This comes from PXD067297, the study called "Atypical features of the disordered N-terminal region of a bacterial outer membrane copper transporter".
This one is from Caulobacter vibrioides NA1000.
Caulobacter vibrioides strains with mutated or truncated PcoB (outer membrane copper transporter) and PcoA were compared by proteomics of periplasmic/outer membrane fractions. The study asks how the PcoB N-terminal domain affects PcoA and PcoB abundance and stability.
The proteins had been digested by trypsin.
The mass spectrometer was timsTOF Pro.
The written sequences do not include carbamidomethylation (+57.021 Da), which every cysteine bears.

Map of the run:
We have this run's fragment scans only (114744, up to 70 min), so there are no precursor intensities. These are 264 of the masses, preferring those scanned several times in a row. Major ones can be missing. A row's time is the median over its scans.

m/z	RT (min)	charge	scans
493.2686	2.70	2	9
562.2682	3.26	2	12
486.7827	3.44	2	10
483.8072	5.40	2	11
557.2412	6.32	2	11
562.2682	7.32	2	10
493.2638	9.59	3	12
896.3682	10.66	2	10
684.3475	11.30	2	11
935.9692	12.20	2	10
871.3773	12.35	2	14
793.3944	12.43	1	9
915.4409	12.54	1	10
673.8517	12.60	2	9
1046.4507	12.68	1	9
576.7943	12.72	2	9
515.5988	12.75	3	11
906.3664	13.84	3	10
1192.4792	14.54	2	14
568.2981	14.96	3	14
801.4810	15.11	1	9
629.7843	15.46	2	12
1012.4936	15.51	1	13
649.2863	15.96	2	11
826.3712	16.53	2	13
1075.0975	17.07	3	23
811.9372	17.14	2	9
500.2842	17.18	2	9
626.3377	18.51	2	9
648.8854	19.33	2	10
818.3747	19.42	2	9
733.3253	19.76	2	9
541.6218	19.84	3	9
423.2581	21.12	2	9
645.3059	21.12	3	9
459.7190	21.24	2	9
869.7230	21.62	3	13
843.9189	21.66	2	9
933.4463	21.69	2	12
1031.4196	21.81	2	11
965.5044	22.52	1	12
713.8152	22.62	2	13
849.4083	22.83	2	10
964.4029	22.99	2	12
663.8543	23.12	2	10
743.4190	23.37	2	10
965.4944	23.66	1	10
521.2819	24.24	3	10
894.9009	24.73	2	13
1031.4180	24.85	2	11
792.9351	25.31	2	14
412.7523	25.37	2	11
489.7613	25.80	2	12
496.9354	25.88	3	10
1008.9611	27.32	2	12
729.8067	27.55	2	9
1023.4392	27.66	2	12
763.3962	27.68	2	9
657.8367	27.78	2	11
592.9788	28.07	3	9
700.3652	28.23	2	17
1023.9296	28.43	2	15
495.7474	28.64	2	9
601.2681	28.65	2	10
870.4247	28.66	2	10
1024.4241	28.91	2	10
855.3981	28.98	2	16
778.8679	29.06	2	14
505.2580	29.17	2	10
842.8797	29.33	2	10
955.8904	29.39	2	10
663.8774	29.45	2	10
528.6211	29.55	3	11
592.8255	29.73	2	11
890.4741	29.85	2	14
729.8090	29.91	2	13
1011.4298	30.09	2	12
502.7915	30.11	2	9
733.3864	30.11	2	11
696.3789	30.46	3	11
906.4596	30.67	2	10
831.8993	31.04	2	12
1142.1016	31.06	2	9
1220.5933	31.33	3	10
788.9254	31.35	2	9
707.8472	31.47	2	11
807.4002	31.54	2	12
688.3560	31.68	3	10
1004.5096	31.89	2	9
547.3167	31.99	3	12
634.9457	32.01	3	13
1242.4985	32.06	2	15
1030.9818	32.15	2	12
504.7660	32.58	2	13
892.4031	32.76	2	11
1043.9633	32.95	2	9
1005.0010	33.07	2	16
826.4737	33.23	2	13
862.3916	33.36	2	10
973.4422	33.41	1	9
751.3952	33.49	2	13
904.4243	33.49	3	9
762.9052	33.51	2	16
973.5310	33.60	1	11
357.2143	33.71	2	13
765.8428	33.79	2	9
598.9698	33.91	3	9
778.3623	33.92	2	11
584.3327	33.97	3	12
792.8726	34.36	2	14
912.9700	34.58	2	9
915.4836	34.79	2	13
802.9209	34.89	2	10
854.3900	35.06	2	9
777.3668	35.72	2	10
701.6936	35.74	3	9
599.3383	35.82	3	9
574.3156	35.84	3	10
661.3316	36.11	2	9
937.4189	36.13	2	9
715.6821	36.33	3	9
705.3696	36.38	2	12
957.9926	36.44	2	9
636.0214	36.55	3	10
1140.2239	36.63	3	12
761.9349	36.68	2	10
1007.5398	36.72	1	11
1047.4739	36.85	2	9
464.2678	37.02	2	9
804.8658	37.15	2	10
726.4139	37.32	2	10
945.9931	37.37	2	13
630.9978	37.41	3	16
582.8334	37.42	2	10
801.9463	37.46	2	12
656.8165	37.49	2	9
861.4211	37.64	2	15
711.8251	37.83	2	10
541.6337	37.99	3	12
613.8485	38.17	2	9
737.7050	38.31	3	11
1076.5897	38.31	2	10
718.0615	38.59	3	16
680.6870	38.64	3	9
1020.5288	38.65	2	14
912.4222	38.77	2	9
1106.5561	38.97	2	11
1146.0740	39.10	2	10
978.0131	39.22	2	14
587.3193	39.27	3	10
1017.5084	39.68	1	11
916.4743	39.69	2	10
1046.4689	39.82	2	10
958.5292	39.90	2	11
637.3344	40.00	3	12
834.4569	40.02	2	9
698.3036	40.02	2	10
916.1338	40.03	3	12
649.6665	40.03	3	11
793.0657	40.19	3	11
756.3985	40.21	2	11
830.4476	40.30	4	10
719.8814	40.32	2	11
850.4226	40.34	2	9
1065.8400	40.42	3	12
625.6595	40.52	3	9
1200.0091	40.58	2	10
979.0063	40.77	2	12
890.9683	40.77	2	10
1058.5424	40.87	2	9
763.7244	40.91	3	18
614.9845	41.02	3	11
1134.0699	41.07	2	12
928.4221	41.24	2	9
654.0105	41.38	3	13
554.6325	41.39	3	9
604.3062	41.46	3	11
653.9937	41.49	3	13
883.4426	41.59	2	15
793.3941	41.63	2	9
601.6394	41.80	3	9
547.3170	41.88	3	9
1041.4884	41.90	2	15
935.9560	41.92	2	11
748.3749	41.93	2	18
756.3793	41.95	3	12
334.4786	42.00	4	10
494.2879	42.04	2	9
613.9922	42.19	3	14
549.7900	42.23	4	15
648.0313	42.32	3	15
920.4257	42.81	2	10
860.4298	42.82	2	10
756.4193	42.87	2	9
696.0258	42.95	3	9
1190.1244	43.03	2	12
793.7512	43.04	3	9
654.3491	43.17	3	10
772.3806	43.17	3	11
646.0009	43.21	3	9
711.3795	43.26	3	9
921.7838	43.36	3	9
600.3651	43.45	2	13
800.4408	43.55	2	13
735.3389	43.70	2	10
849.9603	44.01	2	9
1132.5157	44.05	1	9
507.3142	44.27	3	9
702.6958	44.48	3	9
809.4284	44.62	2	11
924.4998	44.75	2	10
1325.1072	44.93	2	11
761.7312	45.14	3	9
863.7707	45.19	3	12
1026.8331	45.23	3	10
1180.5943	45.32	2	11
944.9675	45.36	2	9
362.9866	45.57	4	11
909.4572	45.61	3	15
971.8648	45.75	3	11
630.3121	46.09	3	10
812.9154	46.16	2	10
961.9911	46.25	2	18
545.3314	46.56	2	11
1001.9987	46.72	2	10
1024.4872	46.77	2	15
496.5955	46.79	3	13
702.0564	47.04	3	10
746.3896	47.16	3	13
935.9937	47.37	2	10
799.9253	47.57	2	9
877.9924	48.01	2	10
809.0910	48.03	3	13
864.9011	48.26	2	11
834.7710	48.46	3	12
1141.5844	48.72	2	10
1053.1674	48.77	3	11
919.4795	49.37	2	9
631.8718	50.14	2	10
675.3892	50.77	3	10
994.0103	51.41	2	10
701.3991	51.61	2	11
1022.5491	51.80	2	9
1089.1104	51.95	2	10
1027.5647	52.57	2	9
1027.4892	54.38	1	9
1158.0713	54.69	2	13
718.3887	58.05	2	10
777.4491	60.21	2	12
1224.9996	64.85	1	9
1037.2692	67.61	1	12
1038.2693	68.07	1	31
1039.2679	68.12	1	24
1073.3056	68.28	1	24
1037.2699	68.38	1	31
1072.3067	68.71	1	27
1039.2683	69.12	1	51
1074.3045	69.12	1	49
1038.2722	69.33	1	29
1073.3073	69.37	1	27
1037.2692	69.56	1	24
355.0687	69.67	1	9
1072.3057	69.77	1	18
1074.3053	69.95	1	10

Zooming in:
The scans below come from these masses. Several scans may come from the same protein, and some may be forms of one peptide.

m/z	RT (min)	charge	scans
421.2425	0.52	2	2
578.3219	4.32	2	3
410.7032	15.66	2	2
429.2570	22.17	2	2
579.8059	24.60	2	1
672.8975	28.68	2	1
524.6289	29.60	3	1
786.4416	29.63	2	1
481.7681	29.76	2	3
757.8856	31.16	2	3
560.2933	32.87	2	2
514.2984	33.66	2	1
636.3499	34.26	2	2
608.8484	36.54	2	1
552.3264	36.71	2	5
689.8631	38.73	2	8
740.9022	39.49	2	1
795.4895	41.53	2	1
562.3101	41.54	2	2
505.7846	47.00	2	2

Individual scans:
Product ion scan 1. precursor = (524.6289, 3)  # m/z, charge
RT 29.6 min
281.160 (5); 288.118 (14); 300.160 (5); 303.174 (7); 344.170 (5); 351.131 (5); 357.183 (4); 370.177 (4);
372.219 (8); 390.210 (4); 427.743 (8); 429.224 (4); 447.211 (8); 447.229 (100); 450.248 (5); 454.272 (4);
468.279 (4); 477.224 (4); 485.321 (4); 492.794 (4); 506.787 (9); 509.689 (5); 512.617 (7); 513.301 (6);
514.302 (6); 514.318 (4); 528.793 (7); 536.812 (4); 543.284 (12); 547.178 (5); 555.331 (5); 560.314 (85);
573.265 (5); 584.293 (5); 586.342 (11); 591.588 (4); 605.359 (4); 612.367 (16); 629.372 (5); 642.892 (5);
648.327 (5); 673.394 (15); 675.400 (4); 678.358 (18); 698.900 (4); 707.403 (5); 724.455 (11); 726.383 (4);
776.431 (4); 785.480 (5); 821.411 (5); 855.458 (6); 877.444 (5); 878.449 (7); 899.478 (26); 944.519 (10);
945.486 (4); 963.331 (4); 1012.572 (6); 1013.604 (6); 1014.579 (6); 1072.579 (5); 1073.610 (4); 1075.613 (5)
Ion assignments: 303.174: y2, 390.210: y3, 447.229: y4, 560.314: y5, 673.394: y6, 944.519: y9, 536.812: y10++, 586.342: y11++, 642.892: y12++, 707.403: y13++, 288.118: b3, 899.478: b9, 450.248: b9++, 1012.572: b10, 506.787: b10++, 429.224: y4-H2O, 543.284: y5-NH3, 698.900: y13-NH3++
Proposed peptides:
1. TGEIVKGDVLLGSQR: 0.99
From: Zinc-dependent metalloprotease, MMP subfamily 2 (CCNA_03467, A0A0H3CF07)

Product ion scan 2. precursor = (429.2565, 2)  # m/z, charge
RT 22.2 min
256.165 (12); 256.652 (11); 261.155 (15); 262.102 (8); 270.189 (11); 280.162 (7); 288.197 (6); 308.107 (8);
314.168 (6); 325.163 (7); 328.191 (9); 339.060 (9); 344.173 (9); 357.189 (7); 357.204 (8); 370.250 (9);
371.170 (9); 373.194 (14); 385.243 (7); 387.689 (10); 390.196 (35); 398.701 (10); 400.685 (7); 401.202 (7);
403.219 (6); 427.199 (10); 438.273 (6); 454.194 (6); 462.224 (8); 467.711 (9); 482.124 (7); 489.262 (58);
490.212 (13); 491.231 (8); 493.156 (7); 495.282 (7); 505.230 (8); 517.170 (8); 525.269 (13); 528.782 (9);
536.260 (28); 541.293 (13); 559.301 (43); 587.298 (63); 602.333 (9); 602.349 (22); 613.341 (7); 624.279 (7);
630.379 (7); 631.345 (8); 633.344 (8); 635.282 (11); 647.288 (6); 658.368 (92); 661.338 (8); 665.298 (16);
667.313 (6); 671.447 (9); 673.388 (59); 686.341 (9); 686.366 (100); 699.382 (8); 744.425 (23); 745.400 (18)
Ion assignments: 261.155: y3, 390.196: y4, 489.262: y5, 602.349: y6, 673.388: y7, 744.425: y8, 256.165: b3, 328.191: y7-H2O++
Proposed peptides:
1. LAALVEGGK: 0.99
From: Zinc-dependent metalloprotease, MMP subfamily 2 (CCNA_03467, A0A0H3CF07)

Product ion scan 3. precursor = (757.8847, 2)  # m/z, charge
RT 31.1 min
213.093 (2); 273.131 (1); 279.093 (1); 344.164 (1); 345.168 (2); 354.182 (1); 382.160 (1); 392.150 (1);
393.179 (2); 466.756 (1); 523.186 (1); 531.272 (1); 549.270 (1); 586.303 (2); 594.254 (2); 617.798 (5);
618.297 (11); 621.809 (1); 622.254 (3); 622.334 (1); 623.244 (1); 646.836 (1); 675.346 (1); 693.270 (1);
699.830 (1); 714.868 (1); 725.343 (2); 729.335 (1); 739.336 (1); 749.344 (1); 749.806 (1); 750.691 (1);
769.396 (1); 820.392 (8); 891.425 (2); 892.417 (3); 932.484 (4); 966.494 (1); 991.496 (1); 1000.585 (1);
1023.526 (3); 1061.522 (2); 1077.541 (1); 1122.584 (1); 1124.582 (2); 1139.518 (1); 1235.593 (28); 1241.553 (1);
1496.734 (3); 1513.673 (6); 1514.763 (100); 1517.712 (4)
Ion assignments: 393.179: y3, 549.270: y5, 966.494: b9, 1023.526: b10, 1122.584: b11, 354.182: b7-NH3++, 1514.763: precursor
Proposed peptides:
1. RDPGQLGLEGVMDK: 0.60
2. something else: 0.40
From: Zinc-dependent metalloprotease, MMP subfamily 2 (CCNA_03467, A0A0H3CF07), if the peptide is right
Another precursor seems to contribute: DYPM[+15.9949]VAPNYAEAR (2+, m/z 756.84): 523.186: b4, 622.254: b5, 820.392: y7, 891.425: y8

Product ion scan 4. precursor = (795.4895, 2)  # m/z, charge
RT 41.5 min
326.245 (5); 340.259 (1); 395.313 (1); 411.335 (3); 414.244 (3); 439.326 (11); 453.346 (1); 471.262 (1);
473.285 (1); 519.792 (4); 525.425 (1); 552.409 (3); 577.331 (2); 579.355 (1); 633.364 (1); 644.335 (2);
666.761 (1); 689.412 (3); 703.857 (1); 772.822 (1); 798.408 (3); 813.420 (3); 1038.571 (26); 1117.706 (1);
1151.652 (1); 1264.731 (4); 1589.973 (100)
Ion assignments: 473.285: y5, 813.420: y9, 471.262: y10++, 1038.571: y11, 519.792: y11++, 1151.652: y12, 1264.731: y13, 689.412: y14++, 326.245: b3, 439.326: b4, 552.409: b5, 1117.706: b11, 579.355: b12-NH3++, 411.335: a4, 1589.973: precursor, 340.259: int(LLL), 453.346: int(LLLL)
Proposed peptides:
1. VLLLLPKPGADGIAGR: 0.90
From: Zinc-dependent metalloprotease, MMP subfamily 2 (CCNA_03467, A0A0H3CF07)

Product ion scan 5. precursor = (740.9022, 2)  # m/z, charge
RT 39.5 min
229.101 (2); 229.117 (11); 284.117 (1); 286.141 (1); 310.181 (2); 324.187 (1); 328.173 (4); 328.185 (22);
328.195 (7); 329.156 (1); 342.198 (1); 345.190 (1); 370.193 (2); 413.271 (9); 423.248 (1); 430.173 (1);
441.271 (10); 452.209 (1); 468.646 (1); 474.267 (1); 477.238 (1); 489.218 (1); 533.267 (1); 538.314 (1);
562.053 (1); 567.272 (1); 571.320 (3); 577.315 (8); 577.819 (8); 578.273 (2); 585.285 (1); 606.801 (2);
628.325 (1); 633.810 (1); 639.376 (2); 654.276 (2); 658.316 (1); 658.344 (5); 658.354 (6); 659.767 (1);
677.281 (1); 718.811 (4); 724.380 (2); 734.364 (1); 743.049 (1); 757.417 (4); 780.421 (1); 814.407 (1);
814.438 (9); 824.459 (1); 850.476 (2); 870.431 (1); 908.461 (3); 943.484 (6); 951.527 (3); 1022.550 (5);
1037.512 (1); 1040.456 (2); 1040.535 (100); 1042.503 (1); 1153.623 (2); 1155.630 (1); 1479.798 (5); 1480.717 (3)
Ion assignments: 474.267: y4, 571.320: y5, 658.354: y6, 757.417: y7, 814.438: y8, 943.484: y9, 1040.535: y10, 1153.623: y11, 577.315: y11++, 229.117: b2, 328.185: b3, 441.271: b4, 538.314: b5, 724.380: b7, 310.181: b3-H2O, 286.141: int(EGV), 577.819: y11++ isotope
Proposed peptides:
1. VEVLPEGVSPLDAR: 0.99
From: Zinc-dependent metalloprotease, MMP subfamily 2 (CCNA_03467, A0A0H3CF07)

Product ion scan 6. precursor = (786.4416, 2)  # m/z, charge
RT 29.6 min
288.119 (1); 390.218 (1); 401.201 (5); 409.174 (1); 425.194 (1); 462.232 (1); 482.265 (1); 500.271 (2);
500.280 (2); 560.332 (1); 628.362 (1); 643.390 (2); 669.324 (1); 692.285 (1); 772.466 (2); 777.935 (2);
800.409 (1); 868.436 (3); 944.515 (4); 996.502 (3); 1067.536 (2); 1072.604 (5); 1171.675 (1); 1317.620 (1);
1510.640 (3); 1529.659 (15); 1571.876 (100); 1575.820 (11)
Ion assignments: 772.466: y7, 944.515: y9, 1072.604: y10, 1171.675: y11, 288.119: b3, 401.201: b4, 500.271: b5, 628.362: b6, 800.409: b8, 482.265: b5-H2O, 777.935: precursor-NH3++, 1571.876: precursor
Proposed peptides:
1. TGEIVKGDVLLGSQR: 0.90
From: Zinc-dependent metalloprotease, MMP subfamily 2 (CCNA_03467, A0A0H3CF07)

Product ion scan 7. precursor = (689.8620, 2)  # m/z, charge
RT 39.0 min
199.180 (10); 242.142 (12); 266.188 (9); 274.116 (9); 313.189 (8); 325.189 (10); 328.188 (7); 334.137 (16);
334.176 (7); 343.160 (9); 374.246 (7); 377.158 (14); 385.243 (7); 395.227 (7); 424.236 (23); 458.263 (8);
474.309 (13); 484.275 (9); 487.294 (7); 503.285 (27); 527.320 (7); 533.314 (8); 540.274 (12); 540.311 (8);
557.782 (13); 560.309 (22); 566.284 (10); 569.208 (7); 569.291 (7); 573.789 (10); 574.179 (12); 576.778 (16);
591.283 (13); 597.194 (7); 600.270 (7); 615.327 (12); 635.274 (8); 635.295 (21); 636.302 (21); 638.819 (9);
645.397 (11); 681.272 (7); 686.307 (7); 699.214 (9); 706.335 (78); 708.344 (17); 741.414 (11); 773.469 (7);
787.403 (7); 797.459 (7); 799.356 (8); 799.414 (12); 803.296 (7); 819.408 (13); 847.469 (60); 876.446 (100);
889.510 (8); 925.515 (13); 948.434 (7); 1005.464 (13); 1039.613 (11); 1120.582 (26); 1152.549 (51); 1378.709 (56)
Ion assignments: 635.295: y7, 706.335: y8, 819.408: y9, 876.446: y10, 1152.549: y12, 576.778: y12++, 374.246: b3, 503.285: b4, 560.309: b5, 199.180: a2, 1378.709: precursor, 334.137: int(FEG)
Proposed peptides:
1. LIFEGLAGSDATGK: 0.90
From: Zinc-dependent metalloprotease, MMP subfamily 2 (CCNA_03467, A0A0H3CF07)

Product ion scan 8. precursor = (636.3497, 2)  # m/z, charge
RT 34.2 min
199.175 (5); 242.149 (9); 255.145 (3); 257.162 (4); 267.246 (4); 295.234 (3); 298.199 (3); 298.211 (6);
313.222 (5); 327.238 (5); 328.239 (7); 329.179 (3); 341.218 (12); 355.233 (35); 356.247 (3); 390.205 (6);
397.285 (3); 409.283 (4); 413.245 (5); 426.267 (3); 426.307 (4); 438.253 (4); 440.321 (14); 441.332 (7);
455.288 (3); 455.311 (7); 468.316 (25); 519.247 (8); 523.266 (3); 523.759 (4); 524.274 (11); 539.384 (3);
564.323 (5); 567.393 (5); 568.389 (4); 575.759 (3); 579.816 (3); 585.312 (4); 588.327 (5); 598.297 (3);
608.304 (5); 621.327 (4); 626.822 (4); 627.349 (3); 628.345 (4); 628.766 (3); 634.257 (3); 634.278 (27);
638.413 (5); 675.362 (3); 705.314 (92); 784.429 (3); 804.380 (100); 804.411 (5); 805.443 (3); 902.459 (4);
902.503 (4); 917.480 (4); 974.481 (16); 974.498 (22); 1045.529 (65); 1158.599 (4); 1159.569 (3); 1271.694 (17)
Ion assignments: 390.205: y4, 519.247: y5, 634.278: y6, 705.314: y7, 804.380: y8, 917.480: y9, 974.498: y10, 1045.529: y11, 523.266: y11++, 1158.599: y12, 579.816: y12++, 298.211: b3, 355.233: b4, 468.316: b5, 567.393: b6, 638.413: b7, 327.238: a4, 440.321: a5, 627.349: precursor-H2O++, 1271.694: precursor, 242.149: int(LAG), 341.218: int(AGIV)
Proposed peptides:
1. LLAGIVADETGGR: 0.99
From: Zinc-dependent metalloprotease, MMP subfamily 2 (CCNA_03467, A0A0H3CF07)

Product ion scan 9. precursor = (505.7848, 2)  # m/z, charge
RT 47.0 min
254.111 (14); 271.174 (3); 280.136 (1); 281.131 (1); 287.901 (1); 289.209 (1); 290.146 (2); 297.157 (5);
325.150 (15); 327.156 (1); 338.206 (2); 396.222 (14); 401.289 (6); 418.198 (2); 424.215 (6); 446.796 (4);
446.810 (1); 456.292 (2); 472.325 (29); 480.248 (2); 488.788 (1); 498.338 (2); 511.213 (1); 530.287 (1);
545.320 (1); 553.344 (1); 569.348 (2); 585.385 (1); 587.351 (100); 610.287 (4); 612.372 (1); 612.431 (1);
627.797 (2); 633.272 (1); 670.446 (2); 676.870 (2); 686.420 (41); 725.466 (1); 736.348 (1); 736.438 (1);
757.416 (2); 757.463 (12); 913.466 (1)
Ion assignments: 401.289: y3, 472.325: y4, 587.351: y5, 686.420: y6, 757.463: y7, 254.111: b3, 325.150: b4, 424.215: b5, 610.287: b7, 271.174: y2-NH3, 569.348: y5-H2O, 297.157: a4, 396.222: a5
Proposed peptides:
1. [-17.0265]-QAAAVDALLR: 0.99
From: Zinc-dependent metalloprotease, MMP subfamily 2 (CCNA_03467, A0A0H3CF07)

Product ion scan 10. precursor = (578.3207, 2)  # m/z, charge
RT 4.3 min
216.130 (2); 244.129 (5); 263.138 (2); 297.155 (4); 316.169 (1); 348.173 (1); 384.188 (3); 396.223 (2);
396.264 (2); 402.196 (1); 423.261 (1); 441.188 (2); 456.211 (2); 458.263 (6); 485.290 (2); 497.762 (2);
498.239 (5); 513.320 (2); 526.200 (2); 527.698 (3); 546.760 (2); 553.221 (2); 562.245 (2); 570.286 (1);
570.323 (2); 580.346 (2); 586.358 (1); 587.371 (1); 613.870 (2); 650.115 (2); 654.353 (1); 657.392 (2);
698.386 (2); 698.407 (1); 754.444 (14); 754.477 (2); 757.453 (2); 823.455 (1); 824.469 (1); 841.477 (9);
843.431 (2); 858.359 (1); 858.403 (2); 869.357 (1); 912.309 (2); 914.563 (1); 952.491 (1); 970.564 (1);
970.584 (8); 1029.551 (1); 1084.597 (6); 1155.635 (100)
Ion assignments: 458.263: y4, 586.358: y5, 657.392: y6, 754.444: y7, 841.477: y8, 485.290: y9++, 1084.597: y10, 402.196: b4, 570.286: b6, 698.386: b7, 244.129: y2-H2O, 823.455: y8-H2O, 297.155: b3-H2O, 384.188: b4-H2O, 1155.635: precursor, 396.264: int(AKPV)
Proposed peptides:
1. ADKSPAKPVDK: 0.99
From: Zinc-dependent metalloprotease, MMP subfamily 2 (CCNA_03467, A0A0H3CF07)

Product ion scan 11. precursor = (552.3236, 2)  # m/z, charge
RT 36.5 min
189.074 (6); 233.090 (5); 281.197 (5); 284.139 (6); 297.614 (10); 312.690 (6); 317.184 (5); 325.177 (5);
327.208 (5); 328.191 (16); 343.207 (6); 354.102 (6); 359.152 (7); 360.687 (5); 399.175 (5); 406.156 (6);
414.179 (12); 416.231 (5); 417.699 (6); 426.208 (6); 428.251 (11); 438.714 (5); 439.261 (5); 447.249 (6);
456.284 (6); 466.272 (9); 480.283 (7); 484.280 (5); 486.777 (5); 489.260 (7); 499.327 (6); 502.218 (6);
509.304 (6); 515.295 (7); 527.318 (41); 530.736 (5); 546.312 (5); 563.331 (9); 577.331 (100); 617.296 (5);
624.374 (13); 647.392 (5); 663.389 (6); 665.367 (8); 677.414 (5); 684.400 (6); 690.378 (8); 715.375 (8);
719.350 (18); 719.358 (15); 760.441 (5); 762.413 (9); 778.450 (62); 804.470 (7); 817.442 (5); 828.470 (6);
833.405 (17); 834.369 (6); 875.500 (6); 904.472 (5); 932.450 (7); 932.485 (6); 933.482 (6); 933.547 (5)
Ion assignments: 480.283: y5, 577.331: y6, 527.318: b5, 624.374: b6, 312.690: b6++, 778.450: b8, 875.500: b9, 486.777: b10++, 281.197: b3-H2O, 509.304: b5-H2O, 760.441: b8-H2O, 499.327: a5, 456.284: int(KVDI)
Proposed peptides:
1. AKVDIPPGPPI: 0.98
From: Zinc-dependent metalloprotease, MMP subfamily 2 (CCNA_03467, A0A0H3CF07)

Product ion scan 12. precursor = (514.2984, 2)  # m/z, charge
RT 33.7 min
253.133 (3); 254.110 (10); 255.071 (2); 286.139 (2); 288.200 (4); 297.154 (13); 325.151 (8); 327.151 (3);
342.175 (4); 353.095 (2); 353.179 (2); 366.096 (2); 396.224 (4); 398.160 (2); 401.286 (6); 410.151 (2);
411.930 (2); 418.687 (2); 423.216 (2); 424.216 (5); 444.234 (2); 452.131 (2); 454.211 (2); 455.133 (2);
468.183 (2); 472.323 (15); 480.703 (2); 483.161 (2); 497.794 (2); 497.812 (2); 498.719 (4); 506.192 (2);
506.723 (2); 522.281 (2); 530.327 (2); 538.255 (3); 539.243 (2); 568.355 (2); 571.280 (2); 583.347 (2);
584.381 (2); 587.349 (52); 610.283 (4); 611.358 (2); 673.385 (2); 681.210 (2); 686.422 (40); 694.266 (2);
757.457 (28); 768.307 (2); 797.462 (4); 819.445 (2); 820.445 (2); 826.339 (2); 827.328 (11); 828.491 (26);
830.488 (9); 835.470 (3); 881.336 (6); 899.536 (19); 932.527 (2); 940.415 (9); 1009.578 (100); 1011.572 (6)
Relative to scan 9, the neutral mass is about 17.03 Da heavier. Shared peaks include scan 9's y3, y4, y5, y6 and y7. Moved by the same mass: scan 9's b4 to 342.175.
Ion assignments: 288.200: y2, 401.286: y3, 472.323: y4, 587.349: y5, 686.422: y6, 757.457: y7, 828.491: y8, 899.536: y9, 342.175: b4, 253.133: b3-H2O, 254.110: b3-NH3, 325.151: b4-NH3, 424.216: b5-NH3, 538.255: b6-H2O, 539.243: b6-NH3, 610.283: b7-NH3, 835.470: b9-H2O, 286.139: int(AVD)
Proposed peptides:
1. QAAAVDALLR: 0.99
From: Zinc-dependent metalloprotease, MMP subfamily 2 (CCNA_03467, A0A0H3CF07)

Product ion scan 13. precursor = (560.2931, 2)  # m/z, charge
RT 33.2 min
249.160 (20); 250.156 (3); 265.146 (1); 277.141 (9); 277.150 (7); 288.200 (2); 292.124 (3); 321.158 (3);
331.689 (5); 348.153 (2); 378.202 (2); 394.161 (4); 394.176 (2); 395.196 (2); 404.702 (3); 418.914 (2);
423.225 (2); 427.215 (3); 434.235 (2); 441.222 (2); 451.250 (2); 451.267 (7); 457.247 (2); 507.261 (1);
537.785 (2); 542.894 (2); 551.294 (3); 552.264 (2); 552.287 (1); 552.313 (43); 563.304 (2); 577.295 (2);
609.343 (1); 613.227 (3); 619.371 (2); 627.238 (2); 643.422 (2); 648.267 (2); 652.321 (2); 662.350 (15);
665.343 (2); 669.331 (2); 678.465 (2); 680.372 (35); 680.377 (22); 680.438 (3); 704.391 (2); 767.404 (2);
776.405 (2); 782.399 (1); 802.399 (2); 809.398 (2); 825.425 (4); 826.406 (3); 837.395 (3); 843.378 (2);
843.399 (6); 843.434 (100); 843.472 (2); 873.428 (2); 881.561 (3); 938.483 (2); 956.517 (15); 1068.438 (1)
Ion assignments: 288.200: y2, 451.267: y3, 552.313: y4, 680.372: y5, 843.434: y6, 956.517: y7, 277.150: b2, 669.331: b5, 434.235: y3-NH3, 331.689: y5-H2O++, 825.425: y6-H2O, 826.406: y6-NH3, 249.160: a2, 551.294: precursor-H2O++, 378.202: int(TYL)
Proposed peptides:
1. YLYQTYLR: 0.99
From: Zinc-dependent metalloprotease, MMP subfamily 2 (CCNA_03467, A0A0H3CF07)

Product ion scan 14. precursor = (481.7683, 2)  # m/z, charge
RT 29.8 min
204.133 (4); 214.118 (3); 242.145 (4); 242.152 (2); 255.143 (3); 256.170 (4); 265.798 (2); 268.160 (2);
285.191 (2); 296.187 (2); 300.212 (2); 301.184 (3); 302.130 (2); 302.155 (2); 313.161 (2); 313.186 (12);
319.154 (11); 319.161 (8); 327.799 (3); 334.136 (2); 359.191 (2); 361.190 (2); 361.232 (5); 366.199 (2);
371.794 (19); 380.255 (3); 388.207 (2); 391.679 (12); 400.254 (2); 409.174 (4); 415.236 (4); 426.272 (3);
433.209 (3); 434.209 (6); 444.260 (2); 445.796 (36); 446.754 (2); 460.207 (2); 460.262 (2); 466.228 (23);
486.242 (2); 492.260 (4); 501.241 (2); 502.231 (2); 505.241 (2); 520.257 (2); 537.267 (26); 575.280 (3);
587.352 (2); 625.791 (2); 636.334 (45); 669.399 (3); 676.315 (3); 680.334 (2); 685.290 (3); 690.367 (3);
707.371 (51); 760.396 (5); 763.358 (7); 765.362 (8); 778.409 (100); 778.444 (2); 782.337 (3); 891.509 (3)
Ion assignments: 204.133: y2, 319.161: y3, 466.228: y4, 537.267: y5, 636.334: y6, 707.371: y7, 778.409: y8, 256.170: b3, 426.272: b5, 302.130: y3-NH3, 760.396: y8-H2O, 242.152: int(AAV), 313.186: int(AAVA), 433.209: int(VAFD)
Proposed peptides:
1. ALAAVAFDGK: 0.99
From: Zinc-dependent metalloprotease, MMP subfamily 2 (CCNA_03467, A0A0H3CF07)

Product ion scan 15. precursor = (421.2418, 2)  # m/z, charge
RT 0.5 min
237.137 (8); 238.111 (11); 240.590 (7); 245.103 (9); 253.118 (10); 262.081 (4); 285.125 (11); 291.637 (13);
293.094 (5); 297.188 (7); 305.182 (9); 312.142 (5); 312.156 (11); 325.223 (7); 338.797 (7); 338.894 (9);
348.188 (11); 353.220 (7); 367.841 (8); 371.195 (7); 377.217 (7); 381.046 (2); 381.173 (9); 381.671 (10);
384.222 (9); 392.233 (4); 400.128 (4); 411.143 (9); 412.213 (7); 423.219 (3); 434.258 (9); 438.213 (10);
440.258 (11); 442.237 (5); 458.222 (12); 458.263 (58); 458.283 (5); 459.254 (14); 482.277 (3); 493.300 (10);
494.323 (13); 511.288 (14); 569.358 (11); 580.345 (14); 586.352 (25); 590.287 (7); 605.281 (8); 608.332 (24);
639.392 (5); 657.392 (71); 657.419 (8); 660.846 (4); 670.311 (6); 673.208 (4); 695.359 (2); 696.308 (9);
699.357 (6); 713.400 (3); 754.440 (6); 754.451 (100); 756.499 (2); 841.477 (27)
Against scan 10, the neutral mass is about 314.16 Da lighter. Shared peaks include that scan's y4, y5, y6 and y7. Shifted by that mass: that scan's b7 to 384.222 (b4 here).
Ion assignments: 458.263: y4, 586.352: y5, 657.392: y6, 754.451: y7, 384.222: b4, 580.345: b6, 695.359: b7, 348.188: b7++, 440.258: y4-H2O, 639.392: y6-H2O, 841.477: precursor, 312.156: int(PVD), 325.223: int(KPV)
Proposed peptides:
1. SPAKPVDK: 0.99
From: Zinc-dependent metalloprotease, MMP subfamily 2 (CCNA_03467, A0A0H3CF07)

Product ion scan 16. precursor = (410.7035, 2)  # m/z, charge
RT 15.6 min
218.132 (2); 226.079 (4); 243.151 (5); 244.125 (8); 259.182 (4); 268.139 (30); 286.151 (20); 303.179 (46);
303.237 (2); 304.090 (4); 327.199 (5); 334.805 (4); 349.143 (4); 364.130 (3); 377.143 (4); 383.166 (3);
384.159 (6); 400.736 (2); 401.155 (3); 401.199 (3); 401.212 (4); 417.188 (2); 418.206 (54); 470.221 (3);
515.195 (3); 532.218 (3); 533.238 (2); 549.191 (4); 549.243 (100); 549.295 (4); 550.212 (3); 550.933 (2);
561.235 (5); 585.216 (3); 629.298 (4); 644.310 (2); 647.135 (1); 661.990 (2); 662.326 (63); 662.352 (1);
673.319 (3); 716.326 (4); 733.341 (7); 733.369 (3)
Ion assignments: 303.179: y3, 418.206: y4, 549.243: y5, 662.326: y6, 733.369: y7, 286.151: y3-NH3, 532.218: y5-NH3
Proposed peptides:
1. SALMDGAR: 0.99
From: Zinc-dependent metalloprotease, MMP subfamily 2 (CCNA_03467, A0A0H3CF07)

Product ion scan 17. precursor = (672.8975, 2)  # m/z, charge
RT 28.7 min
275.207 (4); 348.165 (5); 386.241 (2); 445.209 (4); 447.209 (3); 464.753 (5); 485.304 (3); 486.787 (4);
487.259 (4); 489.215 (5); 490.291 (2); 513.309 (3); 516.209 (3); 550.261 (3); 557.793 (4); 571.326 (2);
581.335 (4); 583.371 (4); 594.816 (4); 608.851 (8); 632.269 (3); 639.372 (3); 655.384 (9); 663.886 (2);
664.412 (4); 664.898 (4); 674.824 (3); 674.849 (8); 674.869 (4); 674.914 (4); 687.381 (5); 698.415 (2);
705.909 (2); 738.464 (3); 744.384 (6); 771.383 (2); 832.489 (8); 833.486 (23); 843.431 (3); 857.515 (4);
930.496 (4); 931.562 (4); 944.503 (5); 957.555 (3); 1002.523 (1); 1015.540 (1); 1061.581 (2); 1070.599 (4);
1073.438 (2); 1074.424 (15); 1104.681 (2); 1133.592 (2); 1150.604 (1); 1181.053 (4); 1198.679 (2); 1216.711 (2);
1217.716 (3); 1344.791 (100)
Ion assignments: 275.207: y2, 832.489: y7, 931.562: y8, 1216.711: y11, 608.851: y11++, 513.309: b5, 1070.599: b10, 1198.679: b11, 663.886: precursor-H2O++, 1344.791: precursor
Proposed peptides:
1. KDGLVPVFVDKK: 0.90
From: Zinc-dependent metalloprotease, MMP subfamily 2 (CCNA_03467, A0A0H3CF07)

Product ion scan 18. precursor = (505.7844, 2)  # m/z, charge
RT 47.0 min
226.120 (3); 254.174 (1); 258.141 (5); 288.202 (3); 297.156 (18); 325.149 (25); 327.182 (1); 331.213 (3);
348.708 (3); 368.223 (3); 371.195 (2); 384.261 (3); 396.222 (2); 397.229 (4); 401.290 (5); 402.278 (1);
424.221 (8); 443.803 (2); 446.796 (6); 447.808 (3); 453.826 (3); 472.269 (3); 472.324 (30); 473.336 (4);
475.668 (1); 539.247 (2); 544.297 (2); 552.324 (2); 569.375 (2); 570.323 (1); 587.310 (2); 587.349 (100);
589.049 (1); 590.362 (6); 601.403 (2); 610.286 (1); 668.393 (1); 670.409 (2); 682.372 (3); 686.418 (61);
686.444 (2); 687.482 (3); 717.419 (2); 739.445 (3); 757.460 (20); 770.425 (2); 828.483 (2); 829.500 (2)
Same precursor as scan 9 and at about the same time. Recurring here: that scan's b4, b5, b7, y3, y4, y5, y6 and y7.
Ion assignments: 288.202: y2, 401.290: y3, 472.324: y4, 587.349: y5, 686.418: y6, 757.460: y7, 828.483: y8, 325.149: b4, 424.221: b5, 539.247: b6, 610.286: b7, 384.261: y3-NH3, 570.323: y5-NH3, 739.445: y7-H2O, 226.120: a3, 297.156: a4, 396.222: a5
Proposed peptides:
1. [-17.0265]-QAAAVDALLR: 0.99
From: Zinc-dependent metalloprotease, MMP subfamily 2 (CCNA_03467, A0A0H3CF07)

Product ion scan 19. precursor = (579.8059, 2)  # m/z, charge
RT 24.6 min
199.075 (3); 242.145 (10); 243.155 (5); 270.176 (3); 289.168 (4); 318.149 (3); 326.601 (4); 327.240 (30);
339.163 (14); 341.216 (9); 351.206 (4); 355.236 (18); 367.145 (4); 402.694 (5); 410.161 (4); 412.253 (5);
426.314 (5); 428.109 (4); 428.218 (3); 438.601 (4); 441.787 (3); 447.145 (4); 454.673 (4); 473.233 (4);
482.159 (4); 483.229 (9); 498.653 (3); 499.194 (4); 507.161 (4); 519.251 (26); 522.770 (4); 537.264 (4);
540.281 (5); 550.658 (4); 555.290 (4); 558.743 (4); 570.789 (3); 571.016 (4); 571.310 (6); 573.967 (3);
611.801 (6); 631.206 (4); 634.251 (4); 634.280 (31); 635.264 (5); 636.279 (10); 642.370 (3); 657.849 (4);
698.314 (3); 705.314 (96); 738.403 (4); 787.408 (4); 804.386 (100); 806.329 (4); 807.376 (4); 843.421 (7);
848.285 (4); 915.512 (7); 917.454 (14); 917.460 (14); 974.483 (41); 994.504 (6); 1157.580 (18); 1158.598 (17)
Against scan 8, this peptide measures about 113.09 Da lighter. Shared peaks include that scan's y5, y6, y7, y8, y9 and y10. Shifted by that mass: scan 8's b4 to 242.145 (b3 here), b5 to 355.236 (b4 here).
Ion assignments: 519.251: y5, 634.280: y6, 705.314: y7, 804.386: y8, 402.694: y8++, 917.460: y9, 974.483: y10, 242.145: b3, 355.236: b4, 327.240: a4, 341.216: int(AGIV)
Proposed peptides:
1. LAGIVADETGGR: 0.99
From: Zinc-dependent metalloprotease, MMP subfamily 2 (CCNA_03467, A0A0H3CF07)

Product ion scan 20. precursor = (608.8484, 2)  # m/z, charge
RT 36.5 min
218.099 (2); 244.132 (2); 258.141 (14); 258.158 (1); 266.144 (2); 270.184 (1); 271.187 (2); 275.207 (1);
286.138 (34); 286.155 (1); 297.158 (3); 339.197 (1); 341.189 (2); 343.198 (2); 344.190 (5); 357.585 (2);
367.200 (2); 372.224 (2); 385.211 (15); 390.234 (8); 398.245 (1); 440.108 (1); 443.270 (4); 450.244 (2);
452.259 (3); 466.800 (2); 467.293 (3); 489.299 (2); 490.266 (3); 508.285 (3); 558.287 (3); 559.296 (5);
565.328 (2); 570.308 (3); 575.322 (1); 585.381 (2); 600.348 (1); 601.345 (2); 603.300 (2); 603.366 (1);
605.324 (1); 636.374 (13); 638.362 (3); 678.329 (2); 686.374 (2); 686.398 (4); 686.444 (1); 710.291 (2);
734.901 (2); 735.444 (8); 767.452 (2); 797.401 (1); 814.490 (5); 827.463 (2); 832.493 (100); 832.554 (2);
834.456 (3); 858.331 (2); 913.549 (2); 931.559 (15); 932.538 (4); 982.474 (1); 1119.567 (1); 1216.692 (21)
Relative to scan 17, this peptide measures about 128.10 Da lighter. Recurring here: that scan's y2, y7 and y8. Shifted by that mass: scan 17's b5 to 385.211 (b4 here).
Ion assignments: 275.207: y2, 390.234: y3, 489.299: y4, 636.374: y5, 735.444: y6, 832.493: y7, 931.559: y8, 286.138: b3, 385.211: b4, 827.463: b8, 372.224: y3-H2O, 814.490: y7-H2O, 913.549: y8-H2O, 367.200: b4-H2O, 258.141: a3, 600.348: precursor-NH3++, 1216.692: precursor, 343.198: int(VDK), 490.266: int(FVDK)
Proposed peptides:
1. DGLVPVFVDKK: 0.99
From: Zinc-dependent metalloprotease, MMP subfamily 2 (CCNA_03467, A0A0H3CF07)

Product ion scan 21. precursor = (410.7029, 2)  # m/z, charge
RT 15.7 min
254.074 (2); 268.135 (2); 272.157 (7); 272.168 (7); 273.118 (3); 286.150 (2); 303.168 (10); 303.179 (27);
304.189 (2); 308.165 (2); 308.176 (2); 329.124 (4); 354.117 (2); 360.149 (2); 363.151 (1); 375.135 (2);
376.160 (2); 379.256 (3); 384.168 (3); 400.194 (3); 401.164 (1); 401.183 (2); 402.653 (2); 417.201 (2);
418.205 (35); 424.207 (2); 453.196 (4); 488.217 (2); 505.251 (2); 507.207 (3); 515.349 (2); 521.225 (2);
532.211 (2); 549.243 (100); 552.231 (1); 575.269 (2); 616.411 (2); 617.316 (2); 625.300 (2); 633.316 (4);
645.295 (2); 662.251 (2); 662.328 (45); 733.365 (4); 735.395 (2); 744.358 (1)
Same precursor as scan 16 and at about the same time. The peaks in common include scan 16's y3, y4, y5, y6 and y7.
Ion assignments: 303.179: y3, 418.205: y4, 549.243: y5, 662.328: y6, 733.365: y7, 272.157: b3, 286.150: y3-NH3, 400.194: y4-H2O, 401.183: y4-NH3, 532.211: y5-NH3, 645.295: y6-NH3, 375.135: int(MDGA)
Proposed peptides:
1. SALMDGAR: 0.99
From: Zinc-dependent metalloprotease, MMP subfamily 2 (CCNA_03467, A0A0H3CF07)

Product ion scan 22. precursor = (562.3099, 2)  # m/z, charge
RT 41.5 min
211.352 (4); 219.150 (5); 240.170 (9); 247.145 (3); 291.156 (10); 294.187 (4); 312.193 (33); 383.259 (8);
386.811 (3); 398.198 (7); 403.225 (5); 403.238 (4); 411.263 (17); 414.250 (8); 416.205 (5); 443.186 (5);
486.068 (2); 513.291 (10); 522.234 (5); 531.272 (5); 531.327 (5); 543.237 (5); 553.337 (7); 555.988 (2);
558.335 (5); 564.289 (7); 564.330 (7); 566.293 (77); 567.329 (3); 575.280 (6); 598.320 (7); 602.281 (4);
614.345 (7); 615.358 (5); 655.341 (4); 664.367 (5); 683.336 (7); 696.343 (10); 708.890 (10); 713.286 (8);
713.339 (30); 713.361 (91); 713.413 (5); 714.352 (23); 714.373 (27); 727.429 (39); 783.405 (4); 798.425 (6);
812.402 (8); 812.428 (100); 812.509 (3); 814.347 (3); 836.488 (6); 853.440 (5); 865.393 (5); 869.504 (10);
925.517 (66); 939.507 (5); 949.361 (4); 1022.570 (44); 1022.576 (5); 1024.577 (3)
Ion assignments: 403.225: y3, 566.293: y4, 713.361: y5, 812.428: y6, 925.517: y7, 1022.570: y8, 312.193: b3, 411.263: b4, 558.335: b5, 696.343: y5-NH3, 398.198: y6-NH3++, 219.150: int(VF-CO), 247.145: int(VF)
Proposed peptides:
1. TPIVFYIDR: 0.99
From: Zinc-dependent metalloprotease, MMP subfamily 2 (CCNA_03467, A0A0H3CF07)

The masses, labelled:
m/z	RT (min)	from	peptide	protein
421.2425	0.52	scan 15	SPAKPVDK	Zinc-dependent metalloprotease, MMP subfamily 2 (A0A0H3CF07)
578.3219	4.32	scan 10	ADKSPAKPVDK	Zinc-dependent metalloprotease, MMP subfamily 2 (A0A0H3CF07)
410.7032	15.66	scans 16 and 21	SALMDGAR	Zinc-dependent metalloprotease, MMP subfamily 2 (A0A0H3CF07)
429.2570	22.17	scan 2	LAALVEGGK	Zinc-dependent metalloprotease, MMP subfamily 2 (A0A0H3CF07)
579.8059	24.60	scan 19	LAGIVADETGGR	Zinc-dependent metalloprotease, MMP subfamily 2 (A0A0H3CF07)
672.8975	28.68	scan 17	KDGLVPVFVDKK	Zinc-dependent metalloprotease, MMP subfamily 2 (A0A0H3CF07)
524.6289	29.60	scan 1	TGEIVKGDVLLGSQR	Zinc-dependent metalloprotease, MMP subfamily 2 (A0A0H3CF07)
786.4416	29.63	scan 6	TGEIVKGDVLLGSQR	Zinc-dependent metalloprotease, MMP subfamily 2 (A0A0H3CF07)
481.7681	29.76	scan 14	ALAAVAFDGK	Zinc-dependent metalloprotease, MMP subfamily 2 (A0A0H3CF07)
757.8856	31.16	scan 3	RDPGQLGLEGVMDK (uncertain)	Zinc-dependent metalloprotease, MMP subfamily 2 (A0A0H3CF07), if the peptide is right
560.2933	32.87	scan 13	YLYQTYLR	Zinc-dependent metalloprotease, MMP subfamily 2 (A0A0H3CF07)
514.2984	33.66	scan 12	QAAAVDALLR	Zinc-dependent metalloprotease, MMP subfamily 2 (A0A0H3CF07)
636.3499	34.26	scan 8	LLAGIVADETGGR	Zinc-dependent metalloprotease, MMP subfamily 2 (A0A0H3CF07)
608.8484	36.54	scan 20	DGLVPVFVDKK	Zinc-dependent metalloprotease, MMP subfamily 2 (A0A0H3CF07)
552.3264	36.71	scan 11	AKVDIPPGPPI	Zinc-dependent metalloprotease, MMP subfamily 2 (A0A0H3CF07)
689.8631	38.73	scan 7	LIFEGLAGSDATGK	Zinc-dependent metalloprotease, MMP subfamily 2 (A0A0H3CF07)
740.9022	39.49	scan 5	VEVLPEGVSPLDAR	Zinc-dependent metalloprotease, MMP subfamily 2 (A0A0H3CF07)
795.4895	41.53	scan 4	VLLLLPKPGADGIAGR	Zinc-dependent metalloprotease, MMP subfamily 2 (A0A0H3CF07)
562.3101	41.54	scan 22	TPIVFYIDR	Zinc-dependent metalloprotease, MMP subfamily 2 (A0A0H3CF07)
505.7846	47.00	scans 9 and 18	[-17.0265]-QAAAVDALLR	Zinc-dependent metalloprotease, MMP subfamily 2 (A0A0H3CF07)

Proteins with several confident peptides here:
- Scans 1, 2, 4, 5, 6, 7, 8, 9, 10, 11, 12, 13, 14, 15, 16, 17, 18, 19, 20, 21 and 22: 17 peptides of Zinc-dependent metalloprotease, MMP subfamily 2 (CCNA_03467, A0A0H3CF07). These scans cover residues 25-35, 46-57, 61-84, 301-309, 317-324, 341-354, 379-393, 399-412, 623-632, 718-727 and 790-822 of its 834 residues. Scan 3 may belong here too.